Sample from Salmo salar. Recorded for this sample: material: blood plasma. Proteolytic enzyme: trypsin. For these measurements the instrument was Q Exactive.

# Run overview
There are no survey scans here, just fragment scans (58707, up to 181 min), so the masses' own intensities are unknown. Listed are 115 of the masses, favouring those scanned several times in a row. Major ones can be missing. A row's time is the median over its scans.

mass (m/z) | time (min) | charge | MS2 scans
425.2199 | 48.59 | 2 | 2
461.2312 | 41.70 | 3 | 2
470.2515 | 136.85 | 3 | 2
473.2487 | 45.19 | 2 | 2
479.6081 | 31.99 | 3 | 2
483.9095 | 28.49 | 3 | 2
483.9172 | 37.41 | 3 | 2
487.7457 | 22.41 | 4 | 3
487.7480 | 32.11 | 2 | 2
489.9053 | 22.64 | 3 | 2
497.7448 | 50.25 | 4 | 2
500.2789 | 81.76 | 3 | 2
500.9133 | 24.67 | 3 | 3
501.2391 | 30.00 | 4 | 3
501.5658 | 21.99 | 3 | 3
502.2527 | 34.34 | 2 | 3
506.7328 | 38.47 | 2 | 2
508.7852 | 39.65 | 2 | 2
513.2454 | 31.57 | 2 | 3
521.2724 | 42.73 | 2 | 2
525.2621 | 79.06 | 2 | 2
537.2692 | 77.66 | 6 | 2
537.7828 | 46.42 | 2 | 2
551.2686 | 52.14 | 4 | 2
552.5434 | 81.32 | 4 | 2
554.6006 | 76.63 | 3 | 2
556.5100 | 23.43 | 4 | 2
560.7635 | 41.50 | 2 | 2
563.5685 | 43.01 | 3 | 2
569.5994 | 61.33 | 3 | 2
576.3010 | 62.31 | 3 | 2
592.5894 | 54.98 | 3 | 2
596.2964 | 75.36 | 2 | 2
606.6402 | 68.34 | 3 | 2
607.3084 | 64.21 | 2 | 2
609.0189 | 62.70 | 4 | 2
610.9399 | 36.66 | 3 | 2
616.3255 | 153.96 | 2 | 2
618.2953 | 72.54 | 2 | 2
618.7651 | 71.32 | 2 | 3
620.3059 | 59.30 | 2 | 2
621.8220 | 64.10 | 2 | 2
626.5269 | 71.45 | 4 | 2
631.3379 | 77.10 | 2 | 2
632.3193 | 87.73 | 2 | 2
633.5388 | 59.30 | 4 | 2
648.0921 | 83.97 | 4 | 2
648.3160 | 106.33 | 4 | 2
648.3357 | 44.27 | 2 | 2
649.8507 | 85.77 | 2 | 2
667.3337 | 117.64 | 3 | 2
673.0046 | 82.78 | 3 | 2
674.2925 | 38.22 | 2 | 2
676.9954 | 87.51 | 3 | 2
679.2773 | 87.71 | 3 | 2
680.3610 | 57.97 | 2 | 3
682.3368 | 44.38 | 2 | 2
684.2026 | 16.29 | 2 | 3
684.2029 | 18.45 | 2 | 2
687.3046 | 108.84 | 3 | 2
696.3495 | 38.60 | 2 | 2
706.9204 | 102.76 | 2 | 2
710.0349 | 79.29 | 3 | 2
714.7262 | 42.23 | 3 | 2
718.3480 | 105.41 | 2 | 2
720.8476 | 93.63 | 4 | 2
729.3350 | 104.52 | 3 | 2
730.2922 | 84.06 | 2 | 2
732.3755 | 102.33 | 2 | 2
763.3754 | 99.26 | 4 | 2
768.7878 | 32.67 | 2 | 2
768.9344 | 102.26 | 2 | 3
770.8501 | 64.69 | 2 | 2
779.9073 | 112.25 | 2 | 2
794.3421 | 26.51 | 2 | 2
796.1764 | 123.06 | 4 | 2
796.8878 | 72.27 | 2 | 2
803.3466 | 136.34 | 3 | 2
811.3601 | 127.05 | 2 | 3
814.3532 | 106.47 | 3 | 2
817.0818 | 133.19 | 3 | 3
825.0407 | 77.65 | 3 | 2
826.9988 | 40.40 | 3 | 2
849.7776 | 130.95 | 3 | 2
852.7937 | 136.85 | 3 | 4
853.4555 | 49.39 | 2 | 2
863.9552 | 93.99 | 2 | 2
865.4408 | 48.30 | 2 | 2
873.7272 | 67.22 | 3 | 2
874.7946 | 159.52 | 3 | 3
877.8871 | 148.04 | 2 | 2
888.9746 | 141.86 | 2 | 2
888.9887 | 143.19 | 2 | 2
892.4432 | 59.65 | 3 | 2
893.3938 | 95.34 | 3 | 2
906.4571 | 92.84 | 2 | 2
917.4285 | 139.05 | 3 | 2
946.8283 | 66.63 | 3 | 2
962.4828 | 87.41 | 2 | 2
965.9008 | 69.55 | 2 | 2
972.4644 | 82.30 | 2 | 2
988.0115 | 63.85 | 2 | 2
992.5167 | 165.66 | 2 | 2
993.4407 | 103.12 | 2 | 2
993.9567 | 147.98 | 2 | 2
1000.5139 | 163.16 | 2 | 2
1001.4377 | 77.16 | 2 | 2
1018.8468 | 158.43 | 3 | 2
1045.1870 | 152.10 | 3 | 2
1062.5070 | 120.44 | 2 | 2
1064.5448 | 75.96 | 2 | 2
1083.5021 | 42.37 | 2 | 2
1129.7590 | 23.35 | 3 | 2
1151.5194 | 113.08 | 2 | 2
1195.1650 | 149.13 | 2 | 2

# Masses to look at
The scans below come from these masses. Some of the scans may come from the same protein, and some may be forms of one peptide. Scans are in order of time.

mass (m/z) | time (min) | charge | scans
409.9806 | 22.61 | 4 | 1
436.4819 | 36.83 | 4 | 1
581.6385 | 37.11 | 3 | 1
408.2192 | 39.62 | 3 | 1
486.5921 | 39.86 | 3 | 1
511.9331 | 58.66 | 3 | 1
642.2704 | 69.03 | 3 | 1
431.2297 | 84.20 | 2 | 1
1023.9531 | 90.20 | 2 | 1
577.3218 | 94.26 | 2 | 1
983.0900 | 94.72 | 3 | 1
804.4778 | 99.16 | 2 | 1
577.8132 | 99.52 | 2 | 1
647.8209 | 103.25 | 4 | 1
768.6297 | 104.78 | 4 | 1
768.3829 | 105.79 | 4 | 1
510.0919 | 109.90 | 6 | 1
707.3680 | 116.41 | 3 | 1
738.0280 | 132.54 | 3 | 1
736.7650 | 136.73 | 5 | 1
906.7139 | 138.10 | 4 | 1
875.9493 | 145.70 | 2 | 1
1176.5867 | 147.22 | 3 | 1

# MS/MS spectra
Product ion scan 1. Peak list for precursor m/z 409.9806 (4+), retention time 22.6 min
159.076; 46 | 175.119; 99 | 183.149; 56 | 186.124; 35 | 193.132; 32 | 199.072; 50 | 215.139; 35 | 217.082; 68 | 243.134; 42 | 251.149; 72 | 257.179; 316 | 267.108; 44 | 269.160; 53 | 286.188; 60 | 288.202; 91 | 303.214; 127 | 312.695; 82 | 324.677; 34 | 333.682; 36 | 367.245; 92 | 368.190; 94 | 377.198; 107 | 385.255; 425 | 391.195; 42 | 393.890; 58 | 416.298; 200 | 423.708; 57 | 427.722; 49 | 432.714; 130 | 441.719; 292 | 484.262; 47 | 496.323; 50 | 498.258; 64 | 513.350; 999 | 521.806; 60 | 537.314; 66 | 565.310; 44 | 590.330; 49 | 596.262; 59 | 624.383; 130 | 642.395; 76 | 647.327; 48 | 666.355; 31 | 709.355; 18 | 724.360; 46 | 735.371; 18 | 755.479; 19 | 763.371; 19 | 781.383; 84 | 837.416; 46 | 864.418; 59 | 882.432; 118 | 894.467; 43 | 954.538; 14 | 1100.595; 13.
Assignments: y2 (303.214), y3 (416.298), y4 (513.350), y4++ (257.179), y5 (642.395), y6 (755.479), y9 (1100.595), b2 (159.076), b5 (537.314), b5++ (269.160), b6 (666.355), b6++ (333.682), b7++ (377.198), b8 (882.432), b8++ (441.719), b9++ (498.258), y2-NH3 (286.188), y4-NH3 (496.323), y5-H2O (624.383), y5-H2O++ (312.695), b6-H2O++ (324.677), b7-H2O (735.371), b7-H2O++ (368.190), b8-H2O (864.418), b8-H2O++ (432.714), int GK (186.124), int ES-H2O (199.072), int EL-CO (215.139), int ES (217.082), int EL (243.134), int LH (251.149), int HE (267.108), int PIR (367.245)
Sequence: TGKLHESELEPIRK
Certainty: very strong, 99%
Alternative assignments: n/a
Protein: Saxitoxin and tetrodotoxin-binding protein 1 (LOC106611802, A0A1S3SU51)

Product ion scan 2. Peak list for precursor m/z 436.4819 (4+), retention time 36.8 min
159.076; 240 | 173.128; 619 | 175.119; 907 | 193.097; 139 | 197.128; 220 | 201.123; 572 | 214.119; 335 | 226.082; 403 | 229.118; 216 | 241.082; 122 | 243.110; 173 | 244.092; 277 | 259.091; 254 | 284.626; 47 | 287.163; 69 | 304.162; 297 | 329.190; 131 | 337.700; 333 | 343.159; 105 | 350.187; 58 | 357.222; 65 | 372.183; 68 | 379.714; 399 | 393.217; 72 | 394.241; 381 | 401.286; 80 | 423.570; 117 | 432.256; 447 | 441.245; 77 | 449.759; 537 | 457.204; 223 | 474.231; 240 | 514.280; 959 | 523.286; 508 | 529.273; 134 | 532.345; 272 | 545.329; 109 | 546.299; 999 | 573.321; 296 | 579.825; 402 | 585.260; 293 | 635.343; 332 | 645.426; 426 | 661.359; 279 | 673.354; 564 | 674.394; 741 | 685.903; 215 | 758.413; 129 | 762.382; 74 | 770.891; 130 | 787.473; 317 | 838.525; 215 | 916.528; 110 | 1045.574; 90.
Assignments: y1 (175.119), y2 (304.162), y3 (432.256), y4 (546.299), y5 (674.394), y5++ (337.700), y6 (787.473), y6++ (394.241), y7 (916.528), y8 (1045.574), y8++ (523.286), y9++ (579.825), b2 (214.119), b3 (343.159), b4 (457.204), b5 (585.260), y4-NH3 (529.273), y5-NH3++ (329.190), y7-H2O++ (449.759), y8-H2O++ (514.280), y10-NH3++ (635.343), int NE-H2O (226.082), int EE-H2O (241.082), int NQ (243.110), int NE (244.092), int EE (259.091)
Sequence: VNENQLEELKNKER
Certainty: very strong, 99%
Alternative assignments: n/a
Protein: Complement C1q-like protein 4 (C1QL4, B9EPU5)

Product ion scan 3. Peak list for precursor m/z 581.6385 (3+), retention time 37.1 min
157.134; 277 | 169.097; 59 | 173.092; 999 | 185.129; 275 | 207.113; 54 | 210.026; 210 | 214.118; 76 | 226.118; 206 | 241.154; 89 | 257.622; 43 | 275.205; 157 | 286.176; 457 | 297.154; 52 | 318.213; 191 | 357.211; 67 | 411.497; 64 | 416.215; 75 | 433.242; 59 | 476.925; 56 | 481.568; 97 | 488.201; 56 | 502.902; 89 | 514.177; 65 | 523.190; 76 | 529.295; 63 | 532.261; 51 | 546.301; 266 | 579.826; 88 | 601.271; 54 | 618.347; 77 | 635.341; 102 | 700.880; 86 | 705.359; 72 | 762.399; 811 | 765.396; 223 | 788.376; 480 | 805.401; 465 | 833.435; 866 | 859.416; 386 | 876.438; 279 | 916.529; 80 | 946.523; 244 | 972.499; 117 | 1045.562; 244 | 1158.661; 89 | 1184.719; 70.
Same neutral mass as scan 2, at another charge and at about the same time. Recurring here: scan 2's b2, y4, y7, y8 and y9++.
Assignments: y4 (546.301), y7 (916.529), y8 (1045.562), y9 (1158.661), y9++ (579.826), y11++ (700.880), y12++ (765.396), b2 (214.118), y10-NH3++ (635.341)
Sequence: VNENQLEELKNKER
Certainty: strong, 90%
Alternative assignments: n/a
Protein: Complement C1q-like protein 4 (C1QL4, B9EPU5)

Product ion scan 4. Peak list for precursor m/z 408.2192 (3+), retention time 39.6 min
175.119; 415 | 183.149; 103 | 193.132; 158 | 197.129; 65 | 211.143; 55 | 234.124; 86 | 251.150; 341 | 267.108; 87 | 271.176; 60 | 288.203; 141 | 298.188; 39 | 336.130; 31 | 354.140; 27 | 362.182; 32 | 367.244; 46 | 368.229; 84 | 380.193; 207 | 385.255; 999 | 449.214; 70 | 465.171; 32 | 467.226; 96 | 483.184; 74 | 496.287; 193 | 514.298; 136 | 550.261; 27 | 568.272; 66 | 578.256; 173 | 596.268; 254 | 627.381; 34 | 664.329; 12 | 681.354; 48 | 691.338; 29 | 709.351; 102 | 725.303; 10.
Assignments: y1 (175.119), y2 (288.203), y3 (385.255), y3++ (193.132), y4 (514.298), y5 (627.381), b2 (251.150), b3 (380.193), b4 (467.226), b5 (596.268), b6 (709.351), y2-NH3 (271.176), y3-H2O (367.244), y3-NH3 (368.229), y4-H2O (496.287), b3-H2O (362.182), b4-H2O (449.214), b5-H2O (578.256), b6-H2O (691.338), a5 (568.272), a6 (681.354), int PI-CO (183.149), int PI (211.143), int HE (267.108), int HES-H2O (336.130), int HES (354.140), int HESE (483.184)
Sequence: LHESELEPIR
Certainty: very strong, 99%
Alternative assignments: n/a
Protein: Saxitoxin and tetrodotoxin-binding protein 1 (LOC106611802, A0A1S3SU51)

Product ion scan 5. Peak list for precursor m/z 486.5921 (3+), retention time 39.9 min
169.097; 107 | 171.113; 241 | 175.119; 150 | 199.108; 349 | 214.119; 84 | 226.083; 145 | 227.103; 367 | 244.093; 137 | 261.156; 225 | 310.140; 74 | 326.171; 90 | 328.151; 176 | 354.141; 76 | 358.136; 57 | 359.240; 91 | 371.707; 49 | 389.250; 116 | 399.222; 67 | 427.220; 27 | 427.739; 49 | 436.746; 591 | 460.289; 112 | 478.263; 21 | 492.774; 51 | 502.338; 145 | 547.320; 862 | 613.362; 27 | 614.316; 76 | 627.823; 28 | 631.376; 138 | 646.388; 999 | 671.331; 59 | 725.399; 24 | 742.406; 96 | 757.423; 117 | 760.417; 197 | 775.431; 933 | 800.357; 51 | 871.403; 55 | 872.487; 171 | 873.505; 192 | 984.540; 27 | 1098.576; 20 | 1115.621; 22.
Relative to scan 3, the neutral mass is about 285.14 Da lighter. The peaks in common include that scan's b2. Moved by the same mass: that scan's y4 to 261.156 (y2 here), y7 to 631.376 (y5 here), y8 to 760.417 (y6 here), y9 to 873.505 (y7 here).
Assignments: y2 (261.156), y3 (389.250), y4 (502.338), y5 (631.376), y6 (760.417), y7 (873.505), b2 (214.119), y5-H2O (613.362), y6-H2O (742.406), y6-H2O++ (371.707), y8-NH3 (984.540), y8-NH3++ (492.774), y9-NH3 (1098.576), y10-NH3++ (614.316), y11-NH3++ (671.331)
Sequence: VNENQLEELKNK
Certainty: very strong, 99%
Alternative assignments: n/a
Protein: Complement C1q-like protein 4 (C1QL4, B9EPU5)
Apparently also in the isolation window: TPEVSTALR (2+, m/z 487.27): y1 (175.119), b2 (199.108), b3 (328.151), y3 (359.240), b4 (427.220), y4 (460.289), y5 (547.320), y6 (646.388), y7 (775.431), y8 (872.487)

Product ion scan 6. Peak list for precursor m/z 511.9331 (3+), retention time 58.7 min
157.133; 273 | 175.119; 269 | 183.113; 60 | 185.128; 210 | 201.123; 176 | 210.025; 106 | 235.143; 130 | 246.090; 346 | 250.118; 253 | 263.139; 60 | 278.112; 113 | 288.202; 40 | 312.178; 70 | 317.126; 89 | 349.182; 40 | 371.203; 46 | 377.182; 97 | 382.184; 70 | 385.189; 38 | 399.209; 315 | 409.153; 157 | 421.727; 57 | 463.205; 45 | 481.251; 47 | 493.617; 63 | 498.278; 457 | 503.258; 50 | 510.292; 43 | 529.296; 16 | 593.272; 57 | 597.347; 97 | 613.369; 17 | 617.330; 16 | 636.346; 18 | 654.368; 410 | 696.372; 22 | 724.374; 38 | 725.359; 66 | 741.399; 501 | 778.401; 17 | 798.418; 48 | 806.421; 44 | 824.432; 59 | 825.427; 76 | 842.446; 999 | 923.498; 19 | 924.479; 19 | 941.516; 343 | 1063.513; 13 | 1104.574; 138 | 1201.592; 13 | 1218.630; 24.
Assignments: y1 (175.119), y2 (312.178), y3 (399.209), y4 (498.278), y5 (597.347), y6 (654.368), y7 (741.399), y7++ (371.203), y8 (842.446), y8++ (421.727), y9 (941.516), y10 (1104.574), y11 (1218.630), b2 (185.128), b5 (593.272), y3-NH3 (382.184), y4-NH3 (481.251), y7-NH3 (724.374), y8-H2O (824.432), y8-NH3 (825.427), y9-H2O (923.498), y11-NH3 (1201.592), a2 (157.133), int VT-H2O (183.113), int VT (201.123), int YV-CO (235.143), int MN (246.090), int NY-CO (250.118), int YV (263.139), int NY (278.112), int AMN (317.126), int NYV (377.182), int MNY (409.153)
Sequence: LAMNYVTSGVVSHR
Certainty: very strong, 99%
Alternative assignments: n/a
Protein: Fibulin-1 (FBLN1, B5X3N0)

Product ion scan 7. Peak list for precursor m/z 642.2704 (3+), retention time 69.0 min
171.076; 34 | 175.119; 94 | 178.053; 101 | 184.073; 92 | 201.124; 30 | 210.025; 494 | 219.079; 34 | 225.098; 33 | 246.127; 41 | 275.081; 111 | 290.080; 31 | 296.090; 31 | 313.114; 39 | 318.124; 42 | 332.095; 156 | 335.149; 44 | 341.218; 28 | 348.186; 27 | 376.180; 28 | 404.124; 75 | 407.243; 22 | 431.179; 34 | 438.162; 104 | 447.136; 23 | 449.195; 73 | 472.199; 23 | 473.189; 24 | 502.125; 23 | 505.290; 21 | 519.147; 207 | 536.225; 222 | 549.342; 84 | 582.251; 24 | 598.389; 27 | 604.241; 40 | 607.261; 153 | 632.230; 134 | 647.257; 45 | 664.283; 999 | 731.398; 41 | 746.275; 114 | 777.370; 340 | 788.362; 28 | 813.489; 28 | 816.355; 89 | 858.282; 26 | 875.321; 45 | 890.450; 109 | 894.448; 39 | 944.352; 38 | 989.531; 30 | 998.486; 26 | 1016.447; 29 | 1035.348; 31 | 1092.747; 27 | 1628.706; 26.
Assignments: y1 (175.119), y2 (335.149), y3 (449.195), y3++ (225.098), y4 (536.225), y5 (607.261), y6 (664.283), y7 (777.370), y8 (890.450), b2 (275.081), b3 (404.124), b4 (519.147), b5 (632.230), b6 (746.275), b7 (875.321), b8 (1035.348), y2-NH3 (318.124), y3-H2O (431.179), y6-NH3 (647.257), b4-NH3 (502.125), b7-NH3 (858.282), a5 (604.241), int C(cam)E (290.080)
Sequence: NC(cam)EDINEC(cam)LLGASNC(cam)R
Certainty: very strong, 99%
Alternative assignments: n/a
Protein: Fibulin-1 (FBLN1, B5X3N0)

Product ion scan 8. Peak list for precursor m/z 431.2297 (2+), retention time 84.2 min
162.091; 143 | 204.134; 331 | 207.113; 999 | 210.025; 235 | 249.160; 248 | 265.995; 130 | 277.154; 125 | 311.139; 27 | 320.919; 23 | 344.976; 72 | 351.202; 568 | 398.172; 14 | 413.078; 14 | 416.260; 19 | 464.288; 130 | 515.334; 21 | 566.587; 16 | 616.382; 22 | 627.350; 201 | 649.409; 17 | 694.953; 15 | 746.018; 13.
Assignments: y2 (204.134), y3 (351.202), y4 (464.288), y5 (627.350), b3 (398.172), a2 (207.113), int YI-CO (249.160), int YI (277.154), int FY (311.139)
Sequence: SFYIFGK
Certainty: very strong, 98%
Alternative assignments: n/a
Protein: Saxitoxin and tetrodotoxin-binding protein 1 (LOC106611802, A0A1S3SU51)

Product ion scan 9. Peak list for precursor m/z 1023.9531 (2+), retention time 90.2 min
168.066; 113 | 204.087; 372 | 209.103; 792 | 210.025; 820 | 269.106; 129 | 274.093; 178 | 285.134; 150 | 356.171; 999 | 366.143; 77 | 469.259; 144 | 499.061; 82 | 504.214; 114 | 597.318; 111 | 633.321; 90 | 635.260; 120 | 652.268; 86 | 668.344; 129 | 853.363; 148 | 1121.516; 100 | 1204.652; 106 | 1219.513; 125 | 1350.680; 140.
Assignments: y4 (504.214), y5 (635.260), y10 (1219.513), b2 (209.103), b3 (356.171), b4 (469.259), b5 (597.318), b6 (668.344), int MH (269.106), int HF (285.134)
Sequence: AHFLQAC(cam)PDC(cam)LVMHFSN
Certainty: very strong, 99%
Alternative assignments: n/a
Protein: Saxitoxin and tetrodotoxin-binding protein 1 (LOC106611802, A0A1S3SU51)

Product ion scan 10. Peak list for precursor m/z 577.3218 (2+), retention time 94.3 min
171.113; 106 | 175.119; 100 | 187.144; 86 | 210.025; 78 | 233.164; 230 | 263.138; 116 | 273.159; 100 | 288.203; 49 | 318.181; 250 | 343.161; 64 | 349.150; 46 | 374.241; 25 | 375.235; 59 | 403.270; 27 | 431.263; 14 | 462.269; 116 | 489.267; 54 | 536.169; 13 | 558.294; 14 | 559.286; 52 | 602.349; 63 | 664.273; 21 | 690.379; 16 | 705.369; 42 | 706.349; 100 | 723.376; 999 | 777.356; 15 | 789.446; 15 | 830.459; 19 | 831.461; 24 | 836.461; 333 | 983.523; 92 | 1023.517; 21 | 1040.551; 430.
Assignments: y1 (175.119), y3 (375.235), y4 (462.269), y6 (723.376), y7 (836.461), y8 (983.523), y9 (1040.551), b2 (171.113), b3 (318.181), b4 (431.263), y5-H2O (558.294), y5-NH3 (559.286), y6-H2O (705.369), y6-NH3 (706.349), y9-NH3 (1023.517), a4 (403.270), int FNS (349.150)
Sequence: IGFIFNSISR
Certainty: very strong, 99%
Alternative assignments: n/a
Protein: Fibulin-1 (FBLN1, B5X3N0)
Apparently also in the isolation window: FKLEQSYDLIDNLK (3+, m/z 575.97): y3 (374.241), y4 (489.267), y5 (602.349), y7 (830.459)

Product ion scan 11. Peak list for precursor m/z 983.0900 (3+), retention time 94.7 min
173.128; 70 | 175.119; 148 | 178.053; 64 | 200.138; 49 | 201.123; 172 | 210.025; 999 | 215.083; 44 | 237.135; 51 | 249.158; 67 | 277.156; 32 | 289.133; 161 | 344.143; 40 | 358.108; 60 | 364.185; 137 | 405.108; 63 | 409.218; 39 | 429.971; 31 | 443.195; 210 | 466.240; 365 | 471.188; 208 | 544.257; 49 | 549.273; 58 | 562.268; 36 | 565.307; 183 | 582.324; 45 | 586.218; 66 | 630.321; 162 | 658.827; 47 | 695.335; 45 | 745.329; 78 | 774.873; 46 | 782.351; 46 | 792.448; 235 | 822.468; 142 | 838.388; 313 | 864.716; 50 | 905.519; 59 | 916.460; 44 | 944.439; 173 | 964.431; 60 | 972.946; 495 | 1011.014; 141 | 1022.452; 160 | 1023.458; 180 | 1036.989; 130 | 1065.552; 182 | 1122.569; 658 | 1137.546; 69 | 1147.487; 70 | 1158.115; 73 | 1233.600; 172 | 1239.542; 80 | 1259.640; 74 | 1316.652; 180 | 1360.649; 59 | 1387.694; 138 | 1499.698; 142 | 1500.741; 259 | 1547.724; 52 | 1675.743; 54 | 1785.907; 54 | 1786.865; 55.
Assignments: y1 (175.119), y3 (409.218), y4 (466.240), y5 (565.307), y7 (792.448), y8 (905.519), y9 (1065.552), y10 (1122.569), y11 (1259.640), y11++ (630.321), y12 (1316.652), y12++ (658.827), y13 (1387.694), y14 (1547.724), y16++ (838.388), y18++ (944.439), y19++ (972.946), y20++ (1036.989), b3 (358.108), b4 (471.188), b5 (586.218), y19-NH3++ (964.431), a2 (215.083), a4 (443.195), int C(cam)K (289.133), int DID (344.143), int DEC(cam) (405.108)
Sequence: C(pyrocam)VDIDEC(cam)KGPDGAC(cam)AGHGC(cam)INLVGSFR
Certainty: moderate, 70%
Alternative assignments: other [very weak, 30%]
Protein: Fibulin-1 (FBLN1, B5X3N0), if the peptide is right

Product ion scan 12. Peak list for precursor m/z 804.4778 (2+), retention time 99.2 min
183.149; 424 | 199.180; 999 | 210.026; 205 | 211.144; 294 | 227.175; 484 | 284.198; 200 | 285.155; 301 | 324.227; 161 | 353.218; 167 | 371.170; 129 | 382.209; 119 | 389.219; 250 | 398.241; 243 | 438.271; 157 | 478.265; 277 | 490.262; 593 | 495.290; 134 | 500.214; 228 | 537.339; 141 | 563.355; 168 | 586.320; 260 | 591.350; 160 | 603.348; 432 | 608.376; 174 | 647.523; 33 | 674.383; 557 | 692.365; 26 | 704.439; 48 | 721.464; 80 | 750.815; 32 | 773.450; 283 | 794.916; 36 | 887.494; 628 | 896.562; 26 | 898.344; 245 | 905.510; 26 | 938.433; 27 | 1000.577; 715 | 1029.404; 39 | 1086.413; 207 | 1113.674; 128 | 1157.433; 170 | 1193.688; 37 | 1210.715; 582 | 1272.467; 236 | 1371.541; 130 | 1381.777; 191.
Assignments: y8 (887.494), y9 (1000.577), y10 (1113.674), y11 (1210.715), b3 (398.241), b4 (495.290), b5 (608.376), b6 (721.464), b8++ (438.271), y11-NH3 (1193.688), b4-NH3 (478.265), b5-NH3 (591.350), b6-NH3 (704.439), int LIG (284.198), int PLI (324.227), int GPLN (382.209)
Sequence: (ac)-QVKPLIGPLNM(ox)VLK
Certainty: very weak, 25%
Alternative assignments: QVK(ac)PLIGPLNM(ox)VLK [very weak, 15%]; other [weak, 60%]
Localization is not certain.
Protein: a variant or close relative of Fibulin-1 (FBLN1, B5X3N0), if the peptide is right

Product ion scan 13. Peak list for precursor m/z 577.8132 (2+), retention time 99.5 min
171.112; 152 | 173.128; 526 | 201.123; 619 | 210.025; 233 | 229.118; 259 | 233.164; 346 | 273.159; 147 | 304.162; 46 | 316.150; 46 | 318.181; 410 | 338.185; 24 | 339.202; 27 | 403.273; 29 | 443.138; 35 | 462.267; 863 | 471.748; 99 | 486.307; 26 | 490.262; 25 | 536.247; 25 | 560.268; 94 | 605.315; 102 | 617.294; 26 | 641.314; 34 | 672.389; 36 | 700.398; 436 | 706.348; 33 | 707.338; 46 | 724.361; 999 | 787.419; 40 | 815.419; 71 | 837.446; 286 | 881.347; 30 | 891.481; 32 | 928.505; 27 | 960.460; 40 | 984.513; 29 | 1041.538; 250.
Compared with scan 10, the neutral mass is about 0.98 Da heavier. Recurring here: that scan's b2, b3 and y4. Shifted by that mass: that scan's y6 to 724.361, y7 to 837.446, y8 to 984.513, y9 to 1041.538.
Assignments: y4 (462.267), y6 (724.361), y7 (837.446), y8 (984.513), y9 (1041.538), b2 (171.112), b3 (318.181), y5-NH3 (560.268), y6-H2O (706.348), y6-NH3 (707.338), int SI-CO (173.128), int SI (201.123), int N(deam)SI (316.150)
Sequence: IGFIFN(deam)SISR
Certainty: very strong, 99%
Alternative assignments: n/a
Protein: Fibulin-1 (FBLN1, B5X3N0)

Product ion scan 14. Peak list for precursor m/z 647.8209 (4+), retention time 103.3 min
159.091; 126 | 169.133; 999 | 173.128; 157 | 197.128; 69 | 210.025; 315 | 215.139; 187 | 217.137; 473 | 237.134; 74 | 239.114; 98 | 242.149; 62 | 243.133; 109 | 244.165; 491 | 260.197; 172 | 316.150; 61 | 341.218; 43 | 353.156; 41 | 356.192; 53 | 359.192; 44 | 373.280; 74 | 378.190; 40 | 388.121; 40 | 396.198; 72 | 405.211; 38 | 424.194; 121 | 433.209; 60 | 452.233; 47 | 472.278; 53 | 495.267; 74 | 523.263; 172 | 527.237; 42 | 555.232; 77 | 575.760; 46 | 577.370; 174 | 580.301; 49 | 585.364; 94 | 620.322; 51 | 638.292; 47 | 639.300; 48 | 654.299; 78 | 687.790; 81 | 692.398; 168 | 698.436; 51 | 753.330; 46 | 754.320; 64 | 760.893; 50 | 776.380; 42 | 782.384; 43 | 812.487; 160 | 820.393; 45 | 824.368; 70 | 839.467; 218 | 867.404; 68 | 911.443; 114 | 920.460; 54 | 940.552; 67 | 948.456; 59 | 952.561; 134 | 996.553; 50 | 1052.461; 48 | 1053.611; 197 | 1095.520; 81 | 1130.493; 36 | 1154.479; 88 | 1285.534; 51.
Assignments: y2 (260.197), y3 (373.280), y5 (577.370), y6 (692.398), y7 (839.467), y8 (952.561), y9 (1053.611), y13++ (760.893), y15++ (911.443), a2 (217.137), int NTH (353.156), int ANTH (424.194), int IFN(deam)G (433.209), imm. W (159.091)
Sequence: LMANTHVWDSENHTIFN(deam)GFLLK
Certainty: strong, 90%
Alternative assignments: n/a
Protein: Complement C1q-like protein 4 (C1QL4, B9EPU5)

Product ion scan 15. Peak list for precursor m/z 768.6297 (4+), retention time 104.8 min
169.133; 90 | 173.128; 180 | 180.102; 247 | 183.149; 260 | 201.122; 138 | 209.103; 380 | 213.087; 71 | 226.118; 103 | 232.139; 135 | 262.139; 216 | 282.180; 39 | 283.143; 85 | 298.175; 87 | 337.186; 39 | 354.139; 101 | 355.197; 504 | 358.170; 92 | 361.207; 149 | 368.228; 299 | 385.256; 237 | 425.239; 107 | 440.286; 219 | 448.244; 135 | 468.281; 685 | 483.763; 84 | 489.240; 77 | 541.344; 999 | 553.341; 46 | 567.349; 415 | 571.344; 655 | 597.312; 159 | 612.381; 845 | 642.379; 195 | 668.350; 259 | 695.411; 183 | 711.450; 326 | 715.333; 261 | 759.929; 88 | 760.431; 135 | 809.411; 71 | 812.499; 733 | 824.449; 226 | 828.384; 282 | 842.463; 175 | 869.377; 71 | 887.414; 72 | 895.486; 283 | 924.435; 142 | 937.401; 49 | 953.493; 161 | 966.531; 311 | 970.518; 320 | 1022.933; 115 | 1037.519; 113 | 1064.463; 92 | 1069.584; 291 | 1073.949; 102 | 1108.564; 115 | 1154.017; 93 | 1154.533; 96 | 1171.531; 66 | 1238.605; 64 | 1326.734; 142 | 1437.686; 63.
Assignments: y3 (385.256), y5 (541.344), y6 (612.381), y7 (711.450), y8 (812.499), b2 (209.103), b5 (597.312), b6 (668.350), b7 (828.384), b17++ (1022.933), y3-NH3 (368.228), b18-H2O++ (1064.463), b20-H2O++ (1171.531)
Sequence: AHFLQAC(cam)PDC(cam)LVM(ox)HFSNTITVAGVPIR as its M+1 isotope
Certainty: weak, 40%
Alternative assignments: AHFLQAC(cam)PDC(cam)LVM(ox)HFSN(deam)TITVAGVPIR [very weak, 35%]; other [very weak, 25%]
A deamidated peptide is hard to tell from a heavier isotope of the unmodified one.
Protein: Saxitoxin and tetrodotoxin-binding protein 1 (LOC106611802, A0A1S3SU51), if the peptide is right

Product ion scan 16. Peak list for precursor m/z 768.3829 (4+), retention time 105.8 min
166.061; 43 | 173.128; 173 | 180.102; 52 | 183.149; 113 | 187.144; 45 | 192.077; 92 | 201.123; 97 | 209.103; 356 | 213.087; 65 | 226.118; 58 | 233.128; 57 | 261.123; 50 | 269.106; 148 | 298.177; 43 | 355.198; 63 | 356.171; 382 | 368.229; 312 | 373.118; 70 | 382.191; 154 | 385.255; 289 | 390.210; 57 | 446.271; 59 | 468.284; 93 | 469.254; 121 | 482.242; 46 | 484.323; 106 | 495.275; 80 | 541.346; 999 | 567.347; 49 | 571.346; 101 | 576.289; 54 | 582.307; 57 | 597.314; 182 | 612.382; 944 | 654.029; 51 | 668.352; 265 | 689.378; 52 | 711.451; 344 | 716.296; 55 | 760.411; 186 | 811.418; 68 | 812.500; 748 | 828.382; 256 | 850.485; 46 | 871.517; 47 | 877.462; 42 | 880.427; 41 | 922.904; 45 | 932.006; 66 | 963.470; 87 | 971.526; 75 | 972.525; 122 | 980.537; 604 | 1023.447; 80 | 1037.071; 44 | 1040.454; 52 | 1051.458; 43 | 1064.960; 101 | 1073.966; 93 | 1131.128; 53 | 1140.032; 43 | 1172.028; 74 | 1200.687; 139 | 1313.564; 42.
Against scan 9, this peptide measures about 1023.61 Da heavier. Shared peaks include that scan's b2, b3, b4, b5 and b6.
Assignments: y3 (385.255), y4 (484.323), y5 (541.346), y6 (612.382), y7 (711.451), y8 (812.500), b2 (209.103), b3 (356.171), b4 (469.254), b5 (597.314), b6 (668.352), b7 (828.382), b9 (1040.454), b11 (1313.564), y3-NH3 (368.229), b18-NH3++ (1064.960), b20-NH3++ (1172.028), int TV-CO (173.128), int TV (201.123), int PD (213.087), int C(cam)PD (373.118)
Sequence: AHFLQAC(cam)PDC(cam)LVM(ox)HFSNTITVAGVPIR
Certainty: very strong, 99%
Alternative assignments: n/a
Protein: Saxitoxin and tetrodotoxin-binding protein 1 (LOC106611802, A0A1S3SU51)

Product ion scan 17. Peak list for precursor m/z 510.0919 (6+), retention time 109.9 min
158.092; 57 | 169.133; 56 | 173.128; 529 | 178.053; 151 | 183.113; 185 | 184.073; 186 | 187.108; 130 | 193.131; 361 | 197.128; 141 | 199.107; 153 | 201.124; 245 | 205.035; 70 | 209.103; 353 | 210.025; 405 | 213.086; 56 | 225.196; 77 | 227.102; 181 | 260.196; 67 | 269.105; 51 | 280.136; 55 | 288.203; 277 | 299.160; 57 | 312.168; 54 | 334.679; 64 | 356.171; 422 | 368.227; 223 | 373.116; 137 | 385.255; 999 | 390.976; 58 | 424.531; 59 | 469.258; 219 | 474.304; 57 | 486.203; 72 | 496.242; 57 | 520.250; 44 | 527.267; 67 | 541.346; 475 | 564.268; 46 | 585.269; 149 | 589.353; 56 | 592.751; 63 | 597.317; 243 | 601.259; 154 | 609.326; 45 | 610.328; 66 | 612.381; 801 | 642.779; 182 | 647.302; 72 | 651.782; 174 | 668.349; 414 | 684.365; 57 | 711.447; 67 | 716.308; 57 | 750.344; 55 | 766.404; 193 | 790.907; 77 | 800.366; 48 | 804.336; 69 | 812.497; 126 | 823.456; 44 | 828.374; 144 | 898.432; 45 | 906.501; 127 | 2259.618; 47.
Assignments: y2 (288.203), y3 (385.255), y3++ (193.131), y5 (541.346), y6 (612.381), y7 (711.447), y8 (812.497), b2 (209.103), b3 (356.171), b4 (469.258), b5 (597.317), b5++ (299.160), b6 (668.349), b6++ (334.679), b7 (828.374), y1-NH3 (158.092), y3-NH3 (368.227), int VP-CO (169.133), int TV-CO (173.128), int TV-H2O (183.113), int VP (197.128), int TV (201.124), int PD (213.086), int MH (269.105), int C(cam)PD (373.116), int PDC(cam)L (486.203), int PDC(cam)LV (585.269), int PDC(cam)LVM (716.308)
Sequence: AHFLQAC(cam)PDC(cam)LVMHFSNTITVAGVPIR as its M+1 isotope
Certainty: strong, 85%
Alternative assignments: other [very weak, 15%]
Protein: Saxitoxin and tetrodotoxin-binding protein 1 (LOC106611802, A0A1S3SU51)

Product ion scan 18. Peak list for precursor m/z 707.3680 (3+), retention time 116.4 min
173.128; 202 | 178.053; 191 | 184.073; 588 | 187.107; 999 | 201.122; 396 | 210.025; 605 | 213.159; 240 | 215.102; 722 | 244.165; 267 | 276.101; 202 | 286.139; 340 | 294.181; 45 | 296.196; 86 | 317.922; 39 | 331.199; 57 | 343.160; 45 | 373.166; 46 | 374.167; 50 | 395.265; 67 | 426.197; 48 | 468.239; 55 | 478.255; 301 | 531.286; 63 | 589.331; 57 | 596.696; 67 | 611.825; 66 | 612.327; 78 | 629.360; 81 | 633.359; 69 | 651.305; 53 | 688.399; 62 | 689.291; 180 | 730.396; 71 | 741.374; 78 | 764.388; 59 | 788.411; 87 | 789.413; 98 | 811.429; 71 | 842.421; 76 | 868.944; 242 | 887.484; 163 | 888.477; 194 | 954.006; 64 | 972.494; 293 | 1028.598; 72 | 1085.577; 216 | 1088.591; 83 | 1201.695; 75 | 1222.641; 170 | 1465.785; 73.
Assignments: y2 (244.165), y3 (331.199), y6 (629.360), y9 (972.494), y10 (1085.577), y11 (1222.641), y11++ (611.825), b2 (215.102), b3 (286.139), y6-NH3 (612.327), a2 (187.107), int AVDG (343.160)
Sequence: DVAVDGVELHLVEDALNSPK
Certainty: strong, 90%
Alternative assignments: n/a
Protein: Agrin (agrn, A0A1S3MEU2)

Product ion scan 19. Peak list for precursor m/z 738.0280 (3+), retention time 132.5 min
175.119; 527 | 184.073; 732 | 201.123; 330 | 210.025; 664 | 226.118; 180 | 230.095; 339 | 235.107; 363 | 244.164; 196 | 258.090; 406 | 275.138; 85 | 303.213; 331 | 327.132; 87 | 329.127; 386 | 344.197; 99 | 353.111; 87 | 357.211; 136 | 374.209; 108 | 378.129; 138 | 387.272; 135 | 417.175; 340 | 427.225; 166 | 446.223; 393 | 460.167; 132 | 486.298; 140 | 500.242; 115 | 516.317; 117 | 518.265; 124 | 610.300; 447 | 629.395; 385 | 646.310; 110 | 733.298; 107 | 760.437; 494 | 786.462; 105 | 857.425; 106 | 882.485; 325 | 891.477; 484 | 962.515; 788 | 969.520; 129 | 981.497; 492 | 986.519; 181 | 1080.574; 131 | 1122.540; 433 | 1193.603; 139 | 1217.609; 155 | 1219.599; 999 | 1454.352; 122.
Assignments: y1 (175.119), y3 (387.272), y4 (516.317), y5 (629.395), y6 (760.437), y7 (891.477), y8 (962.515), y9 (1122.540), y10 (1219.599), y10++ (610.300), b5 (518.265), b5-H2O (500.242), int PC(cam)A (329.127), int PC(cam)AM (460.167)
Sequence: EFLGATDSAVPC(cam)AMMLELVR as its M+2 isotope
Certainty: very strong, 99%
Alternative assignments: n/a
Protein: Glutaminyl-peptide cyclotransferase (LOC106610795, A0A1S3SNE3)

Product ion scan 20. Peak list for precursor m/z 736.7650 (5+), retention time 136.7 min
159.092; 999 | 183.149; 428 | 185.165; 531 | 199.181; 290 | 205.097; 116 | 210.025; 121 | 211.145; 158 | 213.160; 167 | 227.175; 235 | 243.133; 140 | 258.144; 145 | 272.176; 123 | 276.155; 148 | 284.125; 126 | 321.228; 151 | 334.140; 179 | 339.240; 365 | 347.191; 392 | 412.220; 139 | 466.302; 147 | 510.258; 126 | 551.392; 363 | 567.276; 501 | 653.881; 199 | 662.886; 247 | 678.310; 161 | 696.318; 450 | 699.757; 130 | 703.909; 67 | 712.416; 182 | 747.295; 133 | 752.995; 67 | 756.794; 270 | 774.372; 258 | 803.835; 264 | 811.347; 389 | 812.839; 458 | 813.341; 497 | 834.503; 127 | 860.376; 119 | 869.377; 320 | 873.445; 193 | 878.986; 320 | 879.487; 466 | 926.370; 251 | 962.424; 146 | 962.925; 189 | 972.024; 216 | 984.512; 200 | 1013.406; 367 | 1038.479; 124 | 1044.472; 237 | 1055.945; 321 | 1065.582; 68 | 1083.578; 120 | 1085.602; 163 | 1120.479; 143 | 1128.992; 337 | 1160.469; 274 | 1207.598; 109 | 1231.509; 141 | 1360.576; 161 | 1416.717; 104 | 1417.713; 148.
Assignments: y2 (276.155), y3 (347.191), y4 (510.258), y5 (567.276), y6 (696.318), y7 (811.347), y8 (926.370), y9 (1013.406), y10 (1160.469), y11 (1231.509), y12++ (699.757), y14++ (812.839), y15++ (869.377), y16++ (962.424), y19++ (1128.992), b2 (213.160), b5 (551.392), b8 (834.503), b12++ (662.886), b13++ (712.416), b16++ (878.986), b17++ (972.024), y2-H2O (258.144), y6-H2O (678.310), y13-H2O++ (747.295), y14-H2O++ (803.835), y15-H2O++ (860.376), y19-NH3++ (1120.479), b4-NH3++ (211.145), b12-H2O++ (653.881), b13-NH3++ (703.909), a2 (185.165), int IL-CO (199.181), int FG (205.097), int IL (227.175), int PAD (284.125), int FGE (334.140), int KPL (339.240), int PADK (412.220), imm. W (159.092), y14++ isotope (813.341), b16++ isotope (879.487), y16++ isotope (962.925)
Sequence: LVKPLPADKFNTVFGEWILIEAFSDDEGYAEK with a potassium ion in place of a proton (+37.956 Da) (unlocalised)
Certainty: strong, 90%
Alternative assignments: n/a
Protein: Saxitoxin and tetrodotoxin-binding protein 1 (LOC106611802, A0A1S3SU51)

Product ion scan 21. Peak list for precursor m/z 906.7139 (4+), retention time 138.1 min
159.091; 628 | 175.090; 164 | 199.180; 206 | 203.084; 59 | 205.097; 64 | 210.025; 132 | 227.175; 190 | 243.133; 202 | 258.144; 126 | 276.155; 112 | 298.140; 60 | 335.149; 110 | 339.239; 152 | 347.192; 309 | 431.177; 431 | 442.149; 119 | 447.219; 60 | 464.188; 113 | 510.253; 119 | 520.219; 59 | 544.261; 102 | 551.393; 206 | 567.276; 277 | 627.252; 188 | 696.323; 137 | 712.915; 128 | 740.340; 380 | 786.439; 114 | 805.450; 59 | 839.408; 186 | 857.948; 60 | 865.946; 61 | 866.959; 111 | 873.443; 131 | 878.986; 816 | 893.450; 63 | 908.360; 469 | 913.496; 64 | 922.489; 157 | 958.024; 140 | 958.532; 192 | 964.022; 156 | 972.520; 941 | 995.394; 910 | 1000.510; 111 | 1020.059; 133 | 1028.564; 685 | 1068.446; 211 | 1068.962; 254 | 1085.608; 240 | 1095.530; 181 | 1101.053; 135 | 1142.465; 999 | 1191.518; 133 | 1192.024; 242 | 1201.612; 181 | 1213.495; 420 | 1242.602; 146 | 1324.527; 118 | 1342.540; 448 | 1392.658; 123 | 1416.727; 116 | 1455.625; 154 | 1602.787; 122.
Assignments: y2 (276.155), y3 (347.192), y4 (510.253), y5 (567.276), y6 (696.323), y8 (908.360), y9 (995.394), y10 (1142.465), y11 (1213.495), y12 (1342.540), y13 (1455.625), b5 (551.393), b16++ (878.986), b18++ (1028.564), y2-H2O (258.144), y12-H2O (1324.527), b15-H2O++ (805.450), b18-NH3++ (1020.059), int IL-CO (199.180), int FG (205.097), int IL (227.175), int IE (243.133), int KPL (339.239), int FGEW (520.219), imm. W (159.091)
Sequence: LVKPLPADKFNTVFGEWILIEAFSD(-h2o)DEGYAEK
Certainty: very weak, 20%
Alternative assignments: LVKPLPADKFNTVFGEWILIEAFSDD(-h2o)EGYAEK [very weak, 20%]; other [weak, 60%]
Localization is not certain.
Protein: Saxitoxin and tetrodotoxin-binding protein 1 (LOC106611802, A0A1S3SU51), if the peptide is right

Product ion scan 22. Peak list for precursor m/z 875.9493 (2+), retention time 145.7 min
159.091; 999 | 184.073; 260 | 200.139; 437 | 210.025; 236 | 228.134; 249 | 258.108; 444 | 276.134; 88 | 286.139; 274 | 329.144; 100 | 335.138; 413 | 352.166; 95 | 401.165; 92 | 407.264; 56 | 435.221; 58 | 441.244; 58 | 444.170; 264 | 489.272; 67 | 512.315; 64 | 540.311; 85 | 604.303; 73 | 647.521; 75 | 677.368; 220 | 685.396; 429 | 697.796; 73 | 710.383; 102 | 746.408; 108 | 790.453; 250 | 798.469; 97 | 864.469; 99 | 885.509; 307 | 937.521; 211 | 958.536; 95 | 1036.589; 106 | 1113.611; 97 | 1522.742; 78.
Assignments: y2 (352.166), b2 (228.134), b4 (441.244), b5 (540.311), b6 (677.368), b7 (790.453), b8 (937.521), b9 (1036.589), a2 (200.139), a5 (512.315), imm. W (159.091)
Sequence: NIVNVHIFVSEFWF
Certainty: very strong, 99%
Alternative assignments: n/a
Protein: Fibulin-1 (FBLN1, B5X3N0)

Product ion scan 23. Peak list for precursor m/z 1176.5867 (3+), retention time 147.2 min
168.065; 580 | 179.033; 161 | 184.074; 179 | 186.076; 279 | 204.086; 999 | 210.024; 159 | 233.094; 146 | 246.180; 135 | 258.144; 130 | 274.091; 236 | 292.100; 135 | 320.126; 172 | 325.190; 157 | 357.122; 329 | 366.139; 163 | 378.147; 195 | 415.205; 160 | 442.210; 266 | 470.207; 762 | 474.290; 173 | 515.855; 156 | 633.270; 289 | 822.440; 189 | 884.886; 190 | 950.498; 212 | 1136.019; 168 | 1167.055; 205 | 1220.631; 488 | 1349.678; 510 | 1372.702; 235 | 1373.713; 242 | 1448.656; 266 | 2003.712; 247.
Assignments: y2 (246.180), y4 (474.290), y7 (822.440), y8 (950.498), y11 (1220.631), y12 (1349.678), b2 (233.094), b3 (320.126), b4-H2O (415.205)
Sequence: TMSLAYSSPHISSDIVFDILEGNVQNSFDIVK as its M+1 isotope
Certainty: strong, 90%
Alternative assignments: n/a
Protein: a variant or close relative of Fibulin-1 (FBLN1, B5X3N0)

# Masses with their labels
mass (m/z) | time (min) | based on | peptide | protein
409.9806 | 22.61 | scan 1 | TGKLHESELEPIRK | Saxitoxin and tetrodotoxin-binding protein 1 (A0A1S3SU51)
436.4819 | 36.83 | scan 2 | VNENQLEELKNKER | C1QL4
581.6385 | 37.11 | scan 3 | VNENQLEELKNKER | C1QL4
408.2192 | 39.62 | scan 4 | LHESELEPIR | Saxitoxin and tetrodotoxin-binding protein 1 (A0A1S3SU51)
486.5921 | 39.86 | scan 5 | VNENQLEELKNK | C1QL4
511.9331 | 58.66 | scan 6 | LAMNYVTSGVVSHR | FBLN1
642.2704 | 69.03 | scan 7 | NC(cam)EDINEC(cam)LLGASNC(cam)R | FBLN1
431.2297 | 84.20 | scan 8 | SFYIFGK | Saxitoxin and tetrodotoxin-binding protein 1 (A0A1S3SU51)
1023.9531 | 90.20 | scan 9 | AHFLQAC(cam)PDC(cam)LVMHFSN | Saxitoxin and tetrodotoxin-binding protein 1 (A0A1S3SU51)
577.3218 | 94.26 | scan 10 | IGFIFNSISR | FBLN1
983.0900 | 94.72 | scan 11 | C(pyrocam)VDIDEC(cam)KGPDGAC(cam)AGHGC(cam)INLVGSFR (uncertain) | FBLN1, if the peptide is right
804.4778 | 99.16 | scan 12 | (ac)-QVKPLIGPLNM(ox)VLK (only a guess) | a variant or close relative of FBLN1, if the peptide is right
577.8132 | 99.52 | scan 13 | IGFIFN(deam)SISR | FBLN1
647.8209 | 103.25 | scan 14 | LMANTHVWDSENHTIFN(deam)GFLLK | C1QL4
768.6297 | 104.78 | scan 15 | AHFLQAC(cam)PDC(cam)LVM(ox)HFSNTITVAGVPIR as its M+1 isotope (only a guess) | Saxitoxin and tetrodotoxin-binding protein 1 (A0A1S3SU51), if the peptide is right
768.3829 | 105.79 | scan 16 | AHFLQAC(cam)PDC(cam)LVM(ox)HFSNTITVAGVPIR | Saxitoxin and tetrodotoxin-binding protein 1 (A0A1S3SU51)
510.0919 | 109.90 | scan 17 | AHFLQAC(cam)PDC(cam)LVMHFSNTITVAGVPIR as its M+1 isotope | Saxitoxin and tetrodotoxin-binding protein 1 (A0A1S3SU51)
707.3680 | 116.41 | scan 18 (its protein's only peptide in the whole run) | DVAVDGVELHLVEDALNSPK | agrn (rests on one peptide)
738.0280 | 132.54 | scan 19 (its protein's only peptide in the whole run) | EFLGATDSAVPC(cam)AMMLELVR as its M+2 isotope | Glutaminyl-peptide cyclotransferase (A0A1S3SNE3) (rests on one peptide)
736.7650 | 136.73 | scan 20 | LVKPLPADKFNTVFGEWILIEAFSDDEGYAEK with a potassium ion in place of a proton (+37.956 Da); the site is not settled | Saxitoxin and tetrodotoxin-binding protein 1 (A0A1S3SU51)
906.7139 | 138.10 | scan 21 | LVKPLPADKFNTVFGEWILIEAFSD(-h2o)DEGYAEK (only a guess) | Saxitoxin and tetrodotoxin-binding protein 1 (A0A1S3SU51), if the peptide is right
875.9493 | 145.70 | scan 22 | NIVNVHIFVSEFWF | FBLN1
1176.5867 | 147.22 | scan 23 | TMSLAYSSPHISSDIVFDILEGNVQNSFDIVK as its M+1 isotope | a variant or close relative of FBLN1

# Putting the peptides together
- Scans 1, 4, 8, 9, 16, 17 and 20: 6 peptides of Saxitoxin and tetrodotoxin-binding protein 1 (LOC106611802, A0A1S3SU51). These scans cover residues 37-68, 126-152 and 156-176 of its 207 residues. Scans 15 and 21 may belong here too.
- Scans 2, 3, 5 and 14: 3 peptides of Complement C1q-like protein 4 (C1QL4, B9EPU5). These scans cover residues 77-90 and 201-222 of its 224 residues.
- Scans 6, 7, 10, 13, 22 and 23: 5 peptides of Fibulin-1 (FBLN1, B5X3N0) or of its close relatives. Scans 11 and 12 may belong here too.